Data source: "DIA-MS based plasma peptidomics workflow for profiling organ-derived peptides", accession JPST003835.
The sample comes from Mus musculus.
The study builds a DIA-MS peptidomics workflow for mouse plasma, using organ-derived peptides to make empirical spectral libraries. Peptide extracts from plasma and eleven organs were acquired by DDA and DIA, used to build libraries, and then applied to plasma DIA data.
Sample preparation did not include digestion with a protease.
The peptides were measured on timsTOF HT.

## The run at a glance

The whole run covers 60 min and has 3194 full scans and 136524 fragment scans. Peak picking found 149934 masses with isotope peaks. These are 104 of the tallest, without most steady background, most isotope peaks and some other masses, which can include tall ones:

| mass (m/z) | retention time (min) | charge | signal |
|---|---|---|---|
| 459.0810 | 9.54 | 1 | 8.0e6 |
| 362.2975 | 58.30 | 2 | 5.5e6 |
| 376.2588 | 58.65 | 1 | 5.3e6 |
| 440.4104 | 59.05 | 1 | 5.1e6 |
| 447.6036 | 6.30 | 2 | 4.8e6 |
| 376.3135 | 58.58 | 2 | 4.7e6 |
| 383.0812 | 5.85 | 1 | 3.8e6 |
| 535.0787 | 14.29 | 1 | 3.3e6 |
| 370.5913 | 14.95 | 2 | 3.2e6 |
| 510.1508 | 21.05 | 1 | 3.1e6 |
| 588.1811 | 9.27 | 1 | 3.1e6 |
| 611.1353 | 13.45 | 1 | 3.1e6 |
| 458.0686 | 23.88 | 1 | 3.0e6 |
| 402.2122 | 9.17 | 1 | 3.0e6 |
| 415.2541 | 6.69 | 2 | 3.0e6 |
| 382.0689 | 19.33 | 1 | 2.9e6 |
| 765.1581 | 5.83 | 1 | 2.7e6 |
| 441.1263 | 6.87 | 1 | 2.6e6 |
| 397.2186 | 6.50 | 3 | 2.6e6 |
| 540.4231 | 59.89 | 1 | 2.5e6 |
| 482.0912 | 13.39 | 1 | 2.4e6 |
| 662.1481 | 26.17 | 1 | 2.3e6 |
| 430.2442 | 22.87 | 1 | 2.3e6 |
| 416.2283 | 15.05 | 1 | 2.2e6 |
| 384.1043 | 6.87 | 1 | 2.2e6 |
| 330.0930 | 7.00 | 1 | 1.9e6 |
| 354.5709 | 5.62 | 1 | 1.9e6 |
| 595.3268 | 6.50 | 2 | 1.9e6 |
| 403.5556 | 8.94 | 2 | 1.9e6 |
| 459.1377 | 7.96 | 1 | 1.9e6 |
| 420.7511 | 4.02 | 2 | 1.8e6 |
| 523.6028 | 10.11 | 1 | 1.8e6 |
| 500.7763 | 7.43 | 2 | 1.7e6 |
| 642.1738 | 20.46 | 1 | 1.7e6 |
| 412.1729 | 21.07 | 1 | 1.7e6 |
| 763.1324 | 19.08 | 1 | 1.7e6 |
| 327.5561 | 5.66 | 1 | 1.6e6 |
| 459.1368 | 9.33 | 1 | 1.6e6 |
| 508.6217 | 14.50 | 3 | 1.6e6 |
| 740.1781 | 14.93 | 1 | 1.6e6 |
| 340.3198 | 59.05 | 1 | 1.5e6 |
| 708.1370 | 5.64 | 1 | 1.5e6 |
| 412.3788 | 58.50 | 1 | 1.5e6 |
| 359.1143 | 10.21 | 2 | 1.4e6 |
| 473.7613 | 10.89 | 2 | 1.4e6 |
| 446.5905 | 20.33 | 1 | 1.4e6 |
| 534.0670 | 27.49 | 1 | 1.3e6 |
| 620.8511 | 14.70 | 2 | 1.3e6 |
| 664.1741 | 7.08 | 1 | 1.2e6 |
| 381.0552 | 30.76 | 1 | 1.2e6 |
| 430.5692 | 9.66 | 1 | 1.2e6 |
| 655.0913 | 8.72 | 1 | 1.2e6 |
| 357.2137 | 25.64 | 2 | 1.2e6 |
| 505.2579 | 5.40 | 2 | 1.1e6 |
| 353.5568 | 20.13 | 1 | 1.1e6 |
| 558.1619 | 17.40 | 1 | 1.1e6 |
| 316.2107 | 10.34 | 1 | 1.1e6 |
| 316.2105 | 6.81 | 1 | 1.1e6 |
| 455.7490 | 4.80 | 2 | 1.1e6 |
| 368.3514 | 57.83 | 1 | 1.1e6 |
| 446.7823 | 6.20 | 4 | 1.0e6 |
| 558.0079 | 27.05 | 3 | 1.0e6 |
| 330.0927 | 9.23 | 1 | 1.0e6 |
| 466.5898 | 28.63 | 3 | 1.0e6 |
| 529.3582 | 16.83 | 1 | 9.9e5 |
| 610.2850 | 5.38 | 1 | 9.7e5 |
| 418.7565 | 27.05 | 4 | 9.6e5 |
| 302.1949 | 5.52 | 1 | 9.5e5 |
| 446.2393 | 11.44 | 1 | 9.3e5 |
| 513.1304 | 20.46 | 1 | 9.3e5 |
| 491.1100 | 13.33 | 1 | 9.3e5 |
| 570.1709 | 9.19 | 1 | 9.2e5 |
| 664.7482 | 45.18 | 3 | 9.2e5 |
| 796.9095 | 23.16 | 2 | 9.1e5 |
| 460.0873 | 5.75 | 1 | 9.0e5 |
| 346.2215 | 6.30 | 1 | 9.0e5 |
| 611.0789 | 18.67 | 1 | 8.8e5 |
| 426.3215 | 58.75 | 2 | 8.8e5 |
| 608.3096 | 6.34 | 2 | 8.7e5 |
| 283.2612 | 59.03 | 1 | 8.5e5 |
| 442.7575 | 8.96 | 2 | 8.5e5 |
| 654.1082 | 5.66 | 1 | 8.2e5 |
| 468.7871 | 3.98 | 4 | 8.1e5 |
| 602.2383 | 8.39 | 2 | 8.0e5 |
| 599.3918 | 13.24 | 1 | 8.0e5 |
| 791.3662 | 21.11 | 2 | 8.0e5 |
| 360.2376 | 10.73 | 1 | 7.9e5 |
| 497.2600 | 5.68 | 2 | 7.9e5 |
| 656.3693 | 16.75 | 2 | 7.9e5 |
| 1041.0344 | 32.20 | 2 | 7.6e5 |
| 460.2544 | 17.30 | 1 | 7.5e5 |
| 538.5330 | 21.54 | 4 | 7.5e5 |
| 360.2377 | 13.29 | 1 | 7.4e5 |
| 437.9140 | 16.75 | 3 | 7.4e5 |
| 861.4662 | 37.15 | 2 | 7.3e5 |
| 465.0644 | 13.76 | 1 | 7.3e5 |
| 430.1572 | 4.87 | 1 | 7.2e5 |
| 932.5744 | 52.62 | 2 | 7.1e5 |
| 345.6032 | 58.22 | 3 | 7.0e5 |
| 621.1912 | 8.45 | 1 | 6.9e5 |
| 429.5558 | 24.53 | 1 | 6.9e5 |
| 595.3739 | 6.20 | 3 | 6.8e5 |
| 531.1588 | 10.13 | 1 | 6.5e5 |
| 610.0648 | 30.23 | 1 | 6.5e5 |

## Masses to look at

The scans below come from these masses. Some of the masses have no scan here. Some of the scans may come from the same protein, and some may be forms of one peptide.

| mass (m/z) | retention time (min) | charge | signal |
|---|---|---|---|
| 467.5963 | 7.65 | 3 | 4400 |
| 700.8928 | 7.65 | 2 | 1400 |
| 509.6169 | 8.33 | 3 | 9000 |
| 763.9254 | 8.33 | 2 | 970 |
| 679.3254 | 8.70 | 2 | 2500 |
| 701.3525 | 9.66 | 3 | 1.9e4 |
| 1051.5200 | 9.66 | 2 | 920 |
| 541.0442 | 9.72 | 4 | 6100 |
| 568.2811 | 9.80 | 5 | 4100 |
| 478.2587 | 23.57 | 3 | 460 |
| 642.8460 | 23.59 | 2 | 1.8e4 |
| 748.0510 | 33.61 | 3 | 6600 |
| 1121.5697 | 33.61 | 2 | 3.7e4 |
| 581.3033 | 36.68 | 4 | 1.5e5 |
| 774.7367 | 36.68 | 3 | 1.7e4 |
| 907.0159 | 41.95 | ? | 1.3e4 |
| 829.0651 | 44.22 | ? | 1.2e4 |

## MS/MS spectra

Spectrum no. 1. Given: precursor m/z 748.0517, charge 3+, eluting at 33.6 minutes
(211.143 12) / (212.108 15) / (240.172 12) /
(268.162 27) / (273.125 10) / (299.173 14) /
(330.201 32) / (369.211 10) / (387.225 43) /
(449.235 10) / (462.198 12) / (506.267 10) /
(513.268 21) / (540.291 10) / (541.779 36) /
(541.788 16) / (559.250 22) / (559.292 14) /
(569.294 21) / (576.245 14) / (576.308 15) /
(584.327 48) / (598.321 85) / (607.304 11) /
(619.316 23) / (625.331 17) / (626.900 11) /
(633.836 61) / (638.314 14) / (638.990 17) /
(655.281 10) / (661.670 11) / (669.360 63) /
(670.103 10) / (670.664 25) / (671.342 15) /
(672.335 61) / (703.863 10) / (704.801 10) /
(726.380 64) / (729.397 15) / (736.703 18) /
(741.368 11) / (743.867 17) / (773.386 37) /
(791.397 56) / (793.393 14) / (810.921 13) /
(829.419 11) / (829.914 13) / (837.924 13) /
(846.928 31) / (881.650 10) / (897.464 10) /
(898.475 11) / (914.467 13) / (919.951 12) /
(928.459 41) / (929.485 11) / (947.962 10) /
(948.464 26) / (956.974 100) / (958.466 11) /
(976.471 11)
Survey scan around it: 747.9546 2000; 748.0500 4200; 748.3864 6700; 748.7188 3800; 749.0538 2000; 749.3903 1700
Peptide call: AGGQWRLQQGLAANPSGYGPLT (confidence 0.99)
From: Large ribosomal subunit protein mL52 (Mrpl52, Q9D0Y8)
Annotation: internal PL = 211.143 | internal QGL = 299.173 | y3 = 330.201 | y4-H2O = 369.211 | y4 = 387.225 | b8(2+) = 449.235 | internal PSGYG = 462.198 | b9(2+) = 513.268 | b10(2+) = 541.779 | internal PSGYGP = 559.250 | internal QWRL = 584.327 | b11(2+) = 598.321 | y6 = 607.304 | b12-NH3(2+) = 625.331 | b12(2+) = 633.836 | b6-H2O = 638.314 | b13(2+) = 669.360 | b14(2+) = 726.380 | y8-H2O = 773.386 | y8 = 791.397 | b17-H2O(2+) = 837.924 | b17(2+) = 846.928 | b8 = 897.464 | b8 M+1 = 898.475 | b18-NH3(2+) = 919.951 | b18(2+) = 928.459 | b19-H2O(2+) = 947.962 | b19-NH3(2+) = 948.464 | b19(2+) = 956.974 | y10-H2O = 958.466 | y10 = 976.471

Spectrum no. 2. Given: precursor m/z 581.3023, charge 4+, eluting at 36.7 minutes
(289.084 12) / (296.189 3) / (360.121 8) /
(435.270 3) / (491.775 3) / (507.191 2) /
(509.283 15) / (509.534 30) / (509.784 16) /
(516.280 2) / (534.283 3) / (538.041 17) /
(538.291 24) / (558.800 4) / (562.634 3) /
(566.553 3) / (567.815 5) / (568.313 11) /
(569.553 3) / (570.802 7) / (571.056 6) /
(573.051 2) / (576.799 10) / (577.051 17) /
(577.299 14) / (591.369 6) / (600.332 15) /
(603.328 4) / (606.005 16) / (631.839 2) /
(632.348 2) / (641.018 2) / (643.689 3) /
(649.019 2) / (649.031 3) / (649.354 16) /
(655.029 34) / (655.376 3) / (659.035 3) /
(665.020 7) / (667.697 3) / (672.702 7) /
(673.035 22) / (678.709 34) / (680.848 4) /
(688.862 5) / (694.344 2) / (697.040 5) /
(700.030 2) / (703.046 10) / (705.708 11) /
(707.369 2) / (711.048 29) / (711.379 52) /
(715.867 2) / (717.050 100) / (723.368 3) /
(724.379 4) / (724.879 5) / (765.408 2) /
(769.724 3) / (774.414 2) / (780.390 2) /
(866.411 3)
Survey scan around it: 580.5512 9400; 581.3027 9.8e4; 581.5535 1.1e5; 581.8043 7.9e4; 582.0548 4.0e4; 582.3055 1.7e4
Peptide call: (ac)-MDAFIRVANQSQGRDRLFR (confidence 0.99)
From: Peroxisomal membrane protein 11A (Pex11a, Q9Z211)
Annotation: b2 = 289.084 | y4(2+) = 296.189 | b3 = 360.121 | y3 = 435.270 | b4 = 507.191 | y17(4+) = 509.283 | y17(4+) M+1 = 509.534 | y17(4+) M+2 = 509.784 | y13(3+) = 516.280 | y18(4+) = 538.041 | y18(4+) M+1 = 538.291 | y9-H2O(2+) = 558.800 | y9(2+) = 567.815 | y14(3+) = 568.313 | precursor-H2O(4+) = 576.799 | precursor-NH3(4+) = 577.051 | precursor-NH3(4+) M+1 = 577.299 | y4 = 591.369 | y15(3+) = 606.005 | y10(2+) = 631.839 | y16(3+) = 655.029 | y17(3+) = 678.709 | y11(2+) = 688.862 | y12-NH3(2+) = 715.867 | y18(3+) = 717.050 | y12(2+) = 724.379 | y12(2+) M+1 = 724.879 | y13-NH3(2+) = 765.408 | b15(2+) = 866.411

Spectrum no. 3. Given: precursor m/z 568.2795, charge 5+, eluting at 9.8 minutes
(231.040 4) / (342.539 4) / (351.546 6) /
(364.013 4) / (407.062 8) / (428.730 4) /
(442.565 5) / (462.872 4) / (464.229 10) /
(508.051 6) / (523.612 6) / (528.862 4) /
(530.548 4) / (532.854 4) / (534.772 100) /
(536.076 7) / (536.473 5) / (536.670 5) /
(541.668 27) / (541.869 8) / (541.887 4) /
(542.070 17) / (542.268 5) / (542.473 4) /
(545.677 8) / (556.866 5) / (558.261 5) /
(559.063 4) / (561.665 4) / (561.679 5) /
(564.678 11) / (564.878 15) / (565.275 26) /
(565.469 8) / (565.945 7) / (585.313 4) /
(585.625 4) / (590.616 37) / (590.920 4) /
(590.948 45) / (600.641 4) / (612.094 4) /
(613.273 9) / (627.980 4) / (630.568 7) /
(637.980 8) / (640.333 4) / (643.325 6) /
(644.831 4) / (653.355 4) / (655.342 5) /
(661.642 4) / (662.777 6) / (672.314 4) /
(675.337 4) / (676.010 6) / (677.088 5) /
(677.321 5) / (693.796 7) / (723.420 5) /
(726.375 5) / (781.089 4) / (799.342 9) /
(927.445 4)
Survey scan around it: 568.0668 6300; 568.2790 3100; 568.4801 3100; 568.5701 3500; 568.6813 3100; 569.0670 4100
Peptide call: GMRNQIRPDVRQDESQKWRHGED (confidence 0.90)
From: Autophagy-related protein 2 homolog B (Atg2b, Q80XK6)
Annotation: b7(2+) = 428.730 | y11(3+) = 462.872 | y7(2+) = 464.229 | b9(2+) = 534.772 | precursor-H2O(5+) = 564.678 | precursor-NH3(5+) = 564.878 | b14(3+) = 565.945 | y14(3+) = 590.616 | y14(3+) M+1 = 590.948 | y5 = 613.273 | b11-H2O(2+) = 653.355 | y11(2+) = 693.796 | b12(2+) = 726.375 | y6 = 799.342 | y7 = 927.445

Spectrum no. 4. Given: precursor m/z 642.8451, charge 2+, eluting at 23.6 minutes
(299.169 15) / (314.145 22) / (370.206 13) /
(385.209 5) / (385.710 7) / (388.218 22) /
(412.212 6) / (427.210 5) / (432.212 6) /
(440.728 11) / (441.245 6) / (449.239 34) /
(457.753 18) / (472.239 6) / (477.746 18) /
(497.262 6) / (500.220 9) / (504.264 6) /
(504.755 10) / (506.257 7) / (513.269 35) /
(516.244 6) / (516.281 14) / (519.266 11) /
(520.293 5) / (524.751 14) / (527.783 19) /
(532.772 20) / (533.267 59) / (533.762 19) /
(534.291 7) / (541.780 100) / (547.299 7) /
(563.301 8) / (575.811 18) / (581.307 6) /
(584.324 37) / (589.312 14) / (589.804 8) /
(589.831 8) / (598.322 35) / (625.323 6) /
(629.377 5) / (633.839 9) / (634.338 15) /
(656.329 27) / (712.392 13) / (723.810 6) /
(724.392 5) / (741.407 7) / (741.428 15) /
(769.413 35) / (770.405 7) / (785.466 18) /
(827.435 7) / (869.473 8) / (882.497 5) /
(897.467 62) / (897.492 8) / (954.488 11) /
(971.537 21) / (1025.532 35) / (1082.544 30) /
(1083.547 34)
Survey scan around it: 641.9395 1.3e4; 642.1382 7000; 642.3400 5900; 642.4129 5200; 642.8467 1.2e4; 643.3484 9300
Relative to scan 1, this peptide measures about 957.46 Da lighter. Recurring here: that scan's b8, b8(2+), b9(2+), b10(2+) and b11(2+).
Peptide call: AGGQWRLQQGLA (confidence 0.99)
From: Large ribosomal subunit protein mL52 (Mrpl52, Q9D0Y8)
Annotation: b4 = 314.145 | y4-H2O = 370.206 | b7(2+) = 385.209 | y4 = 388.218 | b8-NH3(2+) = 440.728 | b8(2+) = 449.239 | b5 = 500.220 | b9-H2O(2+) = 504.264 | b9-NH3(2+) = 504.755 | b9(2+) = 513.269 | y5 = 516.281 | b10-H2O(2+) = 532.772 | b10-NH3(2+) = 533.267 | b10(2+) = 541.780 | b11-H2O(2+) = 589.312 | b11-NH3(2+) = 589.804 | b11(2+) = 598.322 | precursor-H2O(2+) = 633.839 | precursor-NH3(2+) = 634.338 | b6 = 656.329 | b7 = 769.413 | y7 = 785.466 | a8 = 869.473 | b8 = 897.467 | y8 = 971.537 | b9 = 1025.532 | b10 = 1082.544 | b10 M+1 = 1083.547

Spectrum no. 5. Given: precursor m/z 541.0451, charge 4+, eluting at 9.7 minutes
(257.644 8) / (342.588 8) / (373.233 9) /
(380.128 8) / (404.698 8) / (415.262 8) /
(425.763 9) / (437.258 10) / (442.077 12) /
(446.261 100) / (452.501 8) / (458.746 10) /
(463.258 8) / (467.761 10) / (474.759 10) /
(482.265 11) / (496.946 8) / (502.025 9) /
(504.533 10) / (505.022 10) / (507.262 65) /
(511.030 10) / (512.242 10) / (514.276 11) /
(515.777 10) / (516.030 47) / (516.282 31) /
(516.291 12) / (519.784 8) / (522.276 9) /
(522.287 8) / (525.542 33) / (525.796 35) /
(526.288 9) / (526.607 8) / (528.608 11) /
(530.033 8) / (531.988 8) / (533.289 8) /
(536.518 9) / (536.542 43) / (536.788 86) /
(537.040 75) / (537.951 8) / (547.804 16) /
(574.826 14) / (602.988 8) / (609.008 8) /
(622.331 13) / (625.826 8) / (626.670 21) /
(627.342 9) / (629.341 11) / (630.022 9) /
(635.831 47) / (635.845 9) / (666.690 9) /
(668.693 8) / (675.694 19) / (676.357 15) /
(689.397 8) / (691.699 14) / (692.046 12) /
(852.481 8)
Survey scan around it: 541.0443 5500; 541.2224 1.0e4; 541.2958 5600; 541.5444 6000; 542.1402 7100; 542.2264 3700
Peptide call: ASQARLRDDKELRQRAFT (confidence 0.60)
From: Fumarylacetoacetase (Fah, P35505), if the peptide is right
Annotation: b5(2+) = 257.644 | y7-H2O(2+) = 437.258 | y7(2+) = 446.261 | b9(2+) = 507.262 | b5 = 514.276 | precursor-H2O(4+) = 536.542 | precursor-NH3(4+) = 536.788 | precursor-NH3(4+) M+1 = 537.040 | y9(2+) = 574.826 | y5 = 622.331 | b11(2+) = 635.831

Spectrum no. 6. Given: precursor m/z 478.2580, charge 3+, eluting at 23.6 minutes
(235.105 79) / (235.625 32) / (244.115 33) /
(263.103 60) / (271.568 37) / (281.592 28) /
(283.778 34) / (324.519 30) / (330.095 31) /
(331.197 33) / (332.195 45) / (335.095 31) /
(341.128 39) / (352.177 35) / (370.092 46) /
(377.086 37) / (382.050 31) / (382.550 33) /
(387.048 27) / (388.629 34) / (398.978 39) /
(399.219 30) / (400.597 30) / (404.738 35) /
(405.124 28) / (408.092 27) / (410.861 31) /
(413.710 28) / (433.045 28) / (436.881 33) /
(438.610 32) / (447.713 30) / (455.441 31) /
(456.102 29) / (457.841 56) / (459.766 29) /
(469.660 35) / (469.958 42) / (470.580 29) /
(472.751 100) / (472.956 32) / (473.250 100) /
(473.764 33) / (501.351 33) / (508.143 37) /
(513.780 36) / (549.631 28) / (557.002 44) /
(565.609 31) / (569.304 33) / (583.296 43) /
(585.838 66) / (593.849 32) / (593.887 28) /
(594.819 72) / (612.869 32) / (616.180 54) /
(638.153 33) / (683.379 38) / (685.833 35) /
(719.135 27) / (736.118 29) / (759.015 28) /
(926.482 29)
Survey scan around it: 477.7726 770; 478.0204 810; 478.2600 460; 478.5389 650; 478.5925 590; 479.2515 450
Peptide call: DFLIFNKSHPSK (confidence 0.90)
From: Peroxisomal membrane protein 4 (Pxmp4, Q9JJW0)
Annotation: a2 = 235.105 | b2 = 263.103 | y3 = 331.197 | y7(2+) = 399.219 | y8(2+) = 472.751 | y8(2+) M+1 = 473.250 | y10(2+) = 585.838 | y6 = 683.379 | y8-H2O = 926.482

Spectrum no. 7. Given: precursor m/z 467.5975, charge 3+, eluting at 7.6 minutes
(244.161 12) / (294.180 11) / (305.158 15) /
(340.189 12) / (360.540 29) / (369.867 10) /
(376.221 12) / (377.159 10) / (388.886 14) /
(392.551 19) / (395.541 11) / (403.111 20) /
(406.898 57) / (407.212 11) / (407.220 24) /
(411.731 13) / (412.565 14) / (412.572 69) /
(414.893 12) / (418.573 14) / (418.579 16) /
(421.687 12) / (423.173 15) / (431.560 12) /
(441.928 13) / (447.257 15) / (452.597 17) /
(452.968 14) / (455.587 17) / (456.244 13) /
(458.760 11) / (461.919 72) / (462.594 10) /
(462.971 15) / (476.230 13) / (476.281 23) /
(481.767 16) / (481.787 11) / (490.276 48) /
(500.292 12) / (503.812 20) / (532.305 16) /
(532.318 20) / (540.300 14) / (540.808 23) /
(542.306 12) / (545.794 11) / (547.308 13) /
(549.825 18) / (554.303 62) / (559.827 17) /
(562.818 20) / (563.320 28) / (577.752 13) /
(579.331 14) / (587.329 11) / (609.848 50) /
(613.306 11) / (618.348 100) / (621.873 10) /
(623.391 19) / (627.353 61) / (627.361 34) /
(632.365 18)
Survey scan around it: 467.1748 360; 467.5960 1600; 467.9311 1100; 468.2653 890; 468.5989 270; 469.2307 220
Peptide call: HVRTDRTLQKF (confidence 0.85)
From: Thrombomodulin (Thbd, P15306)
Annotation: y2 = 294.180 | b5(2+) = 305.158 | y9(3+) = 388.886 | precursor-NH3(3+) = 461.919 | b4-H2O = 476.281 | b8-NH3(2+) = 481.767 | b8(2+) = 490.276 | b9-NH3(2+) = 545.794 | b9(2+) = 554.303 | b10-NH3(2+) = 609.848 | b10(2+) = 618.348 | y10(2+) = 632.365

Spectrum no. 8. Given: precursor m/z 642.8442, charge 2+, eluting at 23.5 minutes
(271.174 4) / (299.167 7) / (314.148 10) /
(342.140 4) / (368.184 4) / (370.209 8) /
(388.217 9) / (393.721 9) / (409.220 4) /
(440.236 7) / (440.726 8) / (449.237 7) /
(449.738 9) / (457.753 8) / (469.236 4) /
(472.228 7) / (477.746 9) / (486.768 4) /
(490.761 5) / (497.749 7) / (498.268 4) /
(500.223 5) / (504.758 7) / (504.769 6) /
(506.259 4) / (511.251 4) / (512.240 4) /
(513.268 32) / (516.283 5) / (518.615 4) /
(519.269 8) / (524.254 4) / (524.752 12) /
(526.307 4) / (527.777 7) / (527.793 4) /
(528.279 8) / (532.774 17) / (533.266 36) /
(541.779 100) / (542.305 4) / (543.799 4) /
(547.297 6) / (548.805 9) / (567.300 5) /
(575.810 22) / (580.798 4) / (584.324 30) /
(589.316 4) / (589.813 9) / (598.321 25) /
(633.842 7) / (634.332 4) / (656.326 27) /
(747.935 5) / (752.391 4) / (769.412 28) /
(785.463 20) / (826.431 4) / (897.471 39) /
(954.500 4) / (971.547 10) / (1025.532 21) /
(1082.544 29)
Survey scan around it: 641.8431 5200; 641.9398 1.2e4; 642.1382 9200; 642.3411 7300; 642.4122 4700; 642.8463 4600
The same precursor as scan 4 and at about the same time. The peaks in common include scan 4's b9(2+), b10, b10(2+), b11(2+), y4, y5, y7 and y8.
Peptide call: AGGQWRLQQGLA (confidence 0.99)
From: Large ribosomal subunit protein mL52 (Mrpl52, Q9D0Y8)
Annotation: b4 = 314.148 | y4-H2O = 370.209 | y4 = 388.217 | b8-H2O(2+) = 440.236 | b8-NH3(2+) = 440.726 | b8(2+) = 449.237 | a5 = 472.228 | b5 = 500.223 | b9-NH3(2+) = 504.758 | b9(2+) = 513.268 | y5 = 516.283 | internal RLQQ = 526.307 | b10-H2O(2+) = 532.774 | b10-NH3(2+) = 533.266 | b10(2+) = 541.779 | b11-H2O(2+) = 589.316 | b11-NH3(2+) = 589.813 | b11(2+) = 598.321 | precursor-H2O(2+) = 633.842 | precursor-NH3(2+) = 634.332 | b6 = 656.326 | b7-NH3 = 752.391 | b7 = 769.412 | y7 = 785.463 | b8 = 897.471 | y8-NH3 = 954.500 | y8 = 971.547 | b9 = 1025.532 | b10 = 1082.544

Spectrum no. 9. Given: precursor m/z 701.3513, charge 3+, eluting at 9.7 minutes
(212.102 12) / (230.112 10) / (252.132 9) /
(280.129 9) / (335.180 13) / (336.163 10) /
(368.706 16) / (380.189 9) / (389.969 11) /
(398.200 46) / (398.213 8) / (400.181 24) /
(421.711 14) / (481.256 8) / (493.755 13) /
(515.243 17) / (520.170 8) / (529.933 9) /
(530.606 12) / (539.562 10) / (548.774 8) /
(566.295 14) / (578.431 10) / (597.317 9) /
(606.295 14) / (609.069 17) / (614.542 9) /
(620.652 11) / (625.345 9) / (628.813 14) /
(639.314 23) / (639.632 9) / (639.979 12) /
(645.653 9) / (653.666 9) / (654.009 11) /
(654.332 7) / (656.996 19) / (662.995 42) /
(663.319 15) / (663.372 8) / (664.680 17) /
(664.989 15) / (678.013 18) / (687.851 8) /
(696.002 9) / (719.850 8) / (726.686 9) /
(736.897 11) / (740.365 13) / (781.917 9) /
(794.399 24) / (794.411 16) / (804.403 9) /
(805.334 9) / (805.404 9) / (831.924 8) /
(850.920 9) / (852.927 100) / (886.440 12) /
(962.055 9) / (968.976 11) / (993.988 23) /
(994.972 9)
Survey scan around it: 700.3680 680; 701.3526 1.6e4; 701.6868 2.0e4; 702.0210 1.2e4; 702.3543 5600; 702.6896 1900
Peptide call: APTQPAPTQPQHPVHPSSQP (confidence 0.90)
From: Coiled-coil domain-containing protein 6 (Ccdc6, D3YZP9)
Annotation: b3-H2O = 252.132 | b4-H2O = 380.189 | b4 = 398.200 | y4-H2O = 400.181 | y5 = 515.243 | b6 = 566.295 | b15(2+) = 794.411 | y15(2+) = 804.403 | y16(2+) = 852.927 | b17(2+) = 886.440 | b19(2+) = 993.988

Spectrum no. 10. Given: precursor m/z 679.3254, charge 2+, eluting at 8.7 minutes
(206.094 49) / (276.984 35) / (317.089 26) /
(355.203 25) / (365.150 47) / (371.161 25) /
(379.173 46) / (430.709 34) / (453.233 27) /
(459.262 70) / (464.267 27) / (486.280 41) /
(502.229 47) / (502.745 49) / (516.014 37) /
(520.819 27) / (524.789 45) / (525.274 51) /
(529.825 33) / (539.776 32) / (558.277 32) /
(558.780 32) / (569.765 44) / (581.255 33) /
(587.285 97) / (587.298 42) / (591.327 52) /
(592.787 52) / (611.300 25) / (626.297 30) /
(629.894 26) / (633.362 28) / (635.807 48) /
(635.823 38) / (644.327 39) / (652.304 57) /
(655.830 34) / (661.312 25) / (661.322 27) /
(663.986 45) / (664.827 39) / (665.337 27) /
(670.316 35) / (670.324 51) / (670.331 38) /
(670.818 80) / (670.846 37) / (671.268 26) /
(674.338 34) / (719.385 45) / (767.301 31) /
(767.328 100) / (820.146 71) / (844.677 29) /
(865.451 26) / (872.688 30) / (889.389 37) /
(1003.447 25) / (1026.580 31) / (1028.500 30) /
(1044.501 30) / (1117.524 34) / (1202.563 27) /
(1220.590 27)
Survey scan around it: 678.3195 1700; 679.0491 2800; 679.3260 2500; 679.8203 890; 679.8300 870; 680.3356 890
Peptide call: SPGLHVQHMGASH (confidence 0.99)
From: Coiled-coil domain-containing protein 6 (Ccdc6, D3YZP9)
Annotation: b4 = 355.203 | y4 = 371.161 | y9(2+) = 502.229 | b11(2+) = 558.277 | y10(2+) = 558.780 | y11(2+) = 587.285 | b6 = 591.327 | b12-H2O(2+) = 592.787 | y12(2+) = 635.807 | precursor-H2O(2+) = 670.324 | precursor-NH3(2+) = 670.818 | b7 = 719.385 | y7 = 767.328 | y9 = 1003.447 | b10 = 1044.501 | b12 = 1202.563

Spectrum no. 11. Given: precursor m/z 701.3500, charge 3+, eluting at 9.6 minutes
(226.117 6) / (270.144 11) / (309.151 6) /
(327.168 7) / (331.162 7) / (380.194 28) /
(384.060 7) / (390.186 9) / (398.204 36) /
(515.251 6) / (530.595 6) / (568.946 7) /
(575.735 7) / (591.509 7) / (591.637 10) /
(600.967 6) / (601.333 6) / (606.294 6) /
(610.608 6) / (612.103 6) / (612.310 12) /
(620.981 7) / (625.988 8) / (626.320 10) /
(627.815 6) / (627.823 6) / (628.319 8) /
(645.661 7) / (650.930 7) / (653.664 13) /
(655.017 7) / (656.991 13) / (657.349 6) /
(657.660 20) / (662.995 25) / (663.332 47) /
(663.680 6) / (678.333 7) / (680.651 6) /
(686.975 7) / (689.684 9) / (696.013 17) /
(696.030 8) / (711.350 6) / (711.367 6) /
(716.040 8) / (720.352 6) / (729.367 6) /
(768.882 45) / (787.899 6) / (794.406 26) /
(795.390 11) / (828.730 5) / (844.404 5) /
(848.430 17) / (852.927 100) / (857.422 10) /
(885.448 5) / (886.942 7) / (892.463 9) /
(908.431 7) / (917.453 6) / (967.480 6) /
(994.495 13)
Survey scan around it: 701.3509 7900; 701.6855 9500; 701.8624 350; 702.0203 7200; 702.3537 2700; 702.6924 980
Same precursor as scan 9 and at about the same time. Recurring here: scan 9's b4, b15(2+), y5 and y16(2+).
Peptide call: APTQPAPTQPQHPVHPSSQP (confidence 0.90)
From: Coiled-coil domain-containing protein 6 (Ccdc6, D3YZP9)
Annotation: y2-H2O = 226.117 | b3 = 270.144 | internal PTQ = 327.168 | y3 = 331.162 | b4-H2O = 380.194 | b4 = 398.204 | y5 = 515.251 | b12(2+) = 627.815 | b12(2+) M+1 = 628.319 | y13-H2O(2+) = 711.350 | y13(2+) = 720.352 | y14(2+) = 768.882 | b15(2+) = 794.406 | y15-H2O(2+) = 795.390 | y8 = 848.430 | y16(2+) = 852.927 | y18(2+) = 967.480

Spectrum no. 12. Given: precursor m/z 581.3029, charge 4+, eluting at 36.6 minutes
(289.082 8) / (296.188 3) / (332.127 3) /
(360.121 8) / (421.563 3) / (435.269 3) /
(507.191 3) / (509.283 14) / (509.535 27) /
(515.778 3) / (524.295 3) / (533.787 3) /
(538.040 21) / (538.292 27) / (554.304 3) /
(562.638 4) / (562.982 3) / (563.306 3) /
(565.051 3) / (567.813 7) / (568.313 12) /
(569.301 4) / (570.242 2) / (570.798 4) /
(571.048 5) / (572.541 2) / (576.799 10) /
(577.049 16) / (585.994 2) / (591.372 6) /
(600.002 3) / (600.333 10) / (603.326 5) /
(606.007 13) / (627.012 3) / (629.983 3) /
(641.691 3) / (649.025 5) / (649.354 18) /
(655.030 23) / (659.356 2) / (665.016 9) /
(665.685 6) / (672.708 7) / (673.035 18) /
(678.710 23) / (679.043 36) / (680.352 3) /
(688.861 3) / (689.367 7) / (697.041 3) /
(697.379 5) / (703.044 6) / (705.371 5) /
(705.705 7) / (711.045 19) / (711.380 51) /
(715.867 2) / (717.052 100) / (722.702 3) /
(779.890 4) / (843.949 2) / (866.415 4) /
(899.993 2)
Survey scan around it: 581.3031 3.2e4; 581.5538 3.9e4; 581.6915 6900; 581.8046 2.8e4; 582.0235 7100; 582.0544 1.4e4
Same precursor as scan 2 and at about the same time. Shared peaks include that scan's y11(2+), y14(3+), y15(3+), y16(3+), y17(3+), y17(4+), y18(3+) and y18(4+).
Peptide call: (ac)-MDAFIRVANQSQGRDRLFR (confidence 0.99)
From: Peroxisomal membrane protein 11A (Pex11a, Q9Z211)
Annotation: b2 = 289.082 | y4(2+) = 296.188 | a3 = 332.127 | b3 = 360.121 | y10(3+) = 421.563 | y3 = 435.269 | b4 = 507.191 | y17(4+) = 509.283 | y17(4+) M+1 = 509.535 | y8-NH3(2+) = 515.778 | y8(2+) = 524.295 | y18(4+) = 538.040 | y18(4+) M+1 = 538.292 | y9(2+) = 567.813 | y14(3+) = 568.313 | precursor-H2O(4+) = 576.799 | precursor-NH3(4+) = 577.049 | y4 = 591.372 | y15(3+) = 606.007 | b16(3+) = 629.983 | y16(3+) = 655.030 | y17(3+) = 678.710 | y17(3+) M+1 = 679.043 | y11-NH3(2+) = 680.352 | y11(2+) = 688.861 | y5-NH3 = 689.367 | y12-NH3(2+) = 715.867 | y18(3+) = 717.052 | b15(2+) = 866.415 | y15-NH3(2+) = 899.993

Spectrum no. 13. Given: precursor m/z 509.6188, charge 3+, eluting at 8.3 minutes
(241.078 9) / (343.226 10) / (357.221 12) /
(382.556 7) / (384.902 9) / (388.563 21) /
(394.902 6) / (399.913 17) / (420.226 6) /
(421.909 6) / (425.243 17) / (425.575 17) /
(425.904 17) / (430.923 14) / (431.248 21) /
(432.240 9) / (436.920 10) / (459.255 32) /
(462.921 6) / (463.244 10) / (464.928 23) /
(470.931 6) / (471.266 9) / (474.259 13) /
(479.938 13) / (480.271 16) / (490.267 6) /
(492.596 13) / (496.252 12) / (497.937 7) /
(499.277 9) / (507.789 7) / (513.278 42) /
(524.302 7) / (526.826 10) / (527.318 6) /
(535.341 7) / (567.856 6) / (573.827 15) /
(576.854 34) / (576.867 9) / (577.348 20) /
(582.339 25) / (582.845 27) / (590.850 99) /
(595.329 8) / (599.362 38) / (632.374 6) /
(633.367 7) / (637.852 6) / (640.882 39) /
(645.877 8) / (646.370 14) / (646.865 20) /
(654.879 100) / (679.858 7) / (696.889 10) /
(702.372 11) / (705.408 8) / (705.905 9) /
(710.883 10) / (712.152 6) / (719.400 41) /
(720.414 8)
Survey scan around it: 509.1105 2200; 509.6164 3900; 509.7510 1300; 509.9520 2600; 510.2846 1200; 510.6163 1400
Peptide call: QIRDLKRAAQQEA (confidence 0.90)
From: Calcium-binding protein 39 (Cab39, Q06138)
Annotation: b4-NH3 = 496.252 | y9-NH3(2+) = 499.277 | y9(2+) = 507.789 | b4 = 513.278 | b10-NH3(2+) = 582.339 | b10-NH3(2+) M+1 = 582.845 | b10(2+) = 590.850 | b11-H2O(2+) = 645.877 | b11-NH3(2+) = 646.370 | b11-NH3(2+) M+1 = 646.865 | b11(2+) = 654.879 | b12-NH3(2+) = 710.883 | b12(2+) = 719.400

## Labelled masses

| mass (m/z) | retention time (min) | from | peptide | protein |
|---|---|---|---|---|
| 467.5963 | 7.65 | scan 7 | HVRTDRTLQKF | Thbd |
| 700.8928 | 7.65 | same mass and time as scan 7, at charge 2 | HVRTDRTLQKF | Thbd |
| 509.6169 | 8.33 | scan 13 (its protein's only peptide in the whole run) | QIRDLKRAAQQEA | Cab39 (rests on one peptide) |
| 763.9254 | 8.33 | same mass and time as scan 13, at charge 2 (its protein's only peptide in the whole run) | QIRDLKRAAQQEA | Cab39 (rests on one peptide) |
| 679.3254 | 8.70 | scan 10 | SPGLHVQHMGASH | Ccdc6 |
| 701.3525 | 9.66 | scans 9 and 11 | APTQPAPTQPQHPVHPSSQP | Ccdc6 |
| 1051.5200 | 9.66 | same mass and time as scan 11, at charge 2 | APTQPAPTQPQHPVHPSSQP | Ccdc6 |
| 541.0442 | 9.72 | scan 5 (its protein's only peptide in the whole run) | ASQARLRDDKELRQRAFT (uncertain) | Fah, if the peptide is right (rests on one peptide) |
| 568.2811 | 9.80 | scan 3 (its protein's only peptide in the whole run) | GMRNQIRPDVRQDESQKWRHGED | Atg2b (rests on one peptide) |
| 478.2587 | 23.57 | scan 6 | DFLIFNKSHPSK | Pxmp4 |
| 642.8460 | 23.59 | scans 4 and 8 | AGGQWRLQQGLA | Mrpl52 |
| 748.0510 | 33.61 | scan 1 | AGGQWRLQQGLAANPSGYGPLT | Mrpl52 |
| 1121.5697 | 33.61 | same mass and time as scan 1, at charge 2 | AGGQWRLQQGLAANPSGYGPLT | Mrpl52 |
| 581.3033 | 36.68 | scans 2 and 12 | (ac)-MDAFIRVANQSQGRDRLFR | Pex11a |
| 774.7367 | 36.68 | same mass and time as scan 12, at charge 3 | (ac)-MDAFIRVANQSQGRDRLFR | Pex11a |
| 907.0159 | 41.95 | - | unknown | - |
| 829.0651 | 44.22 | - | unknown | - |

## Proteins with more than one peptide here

- Scans 1, 4 and 8: 2 peptides of Large ribosomal subunit protein mL52 (Mrpl52, Q9D0Y8). These scans cover residues 22-43 of its 121 residues.
- Scans 9, 10 and 11: 2 peptides of Coiled-coil domain-containing protein 6 (Ccdc6, D3YZP9). These scans cover residues 388-400 and 450-469 of its 469 residues.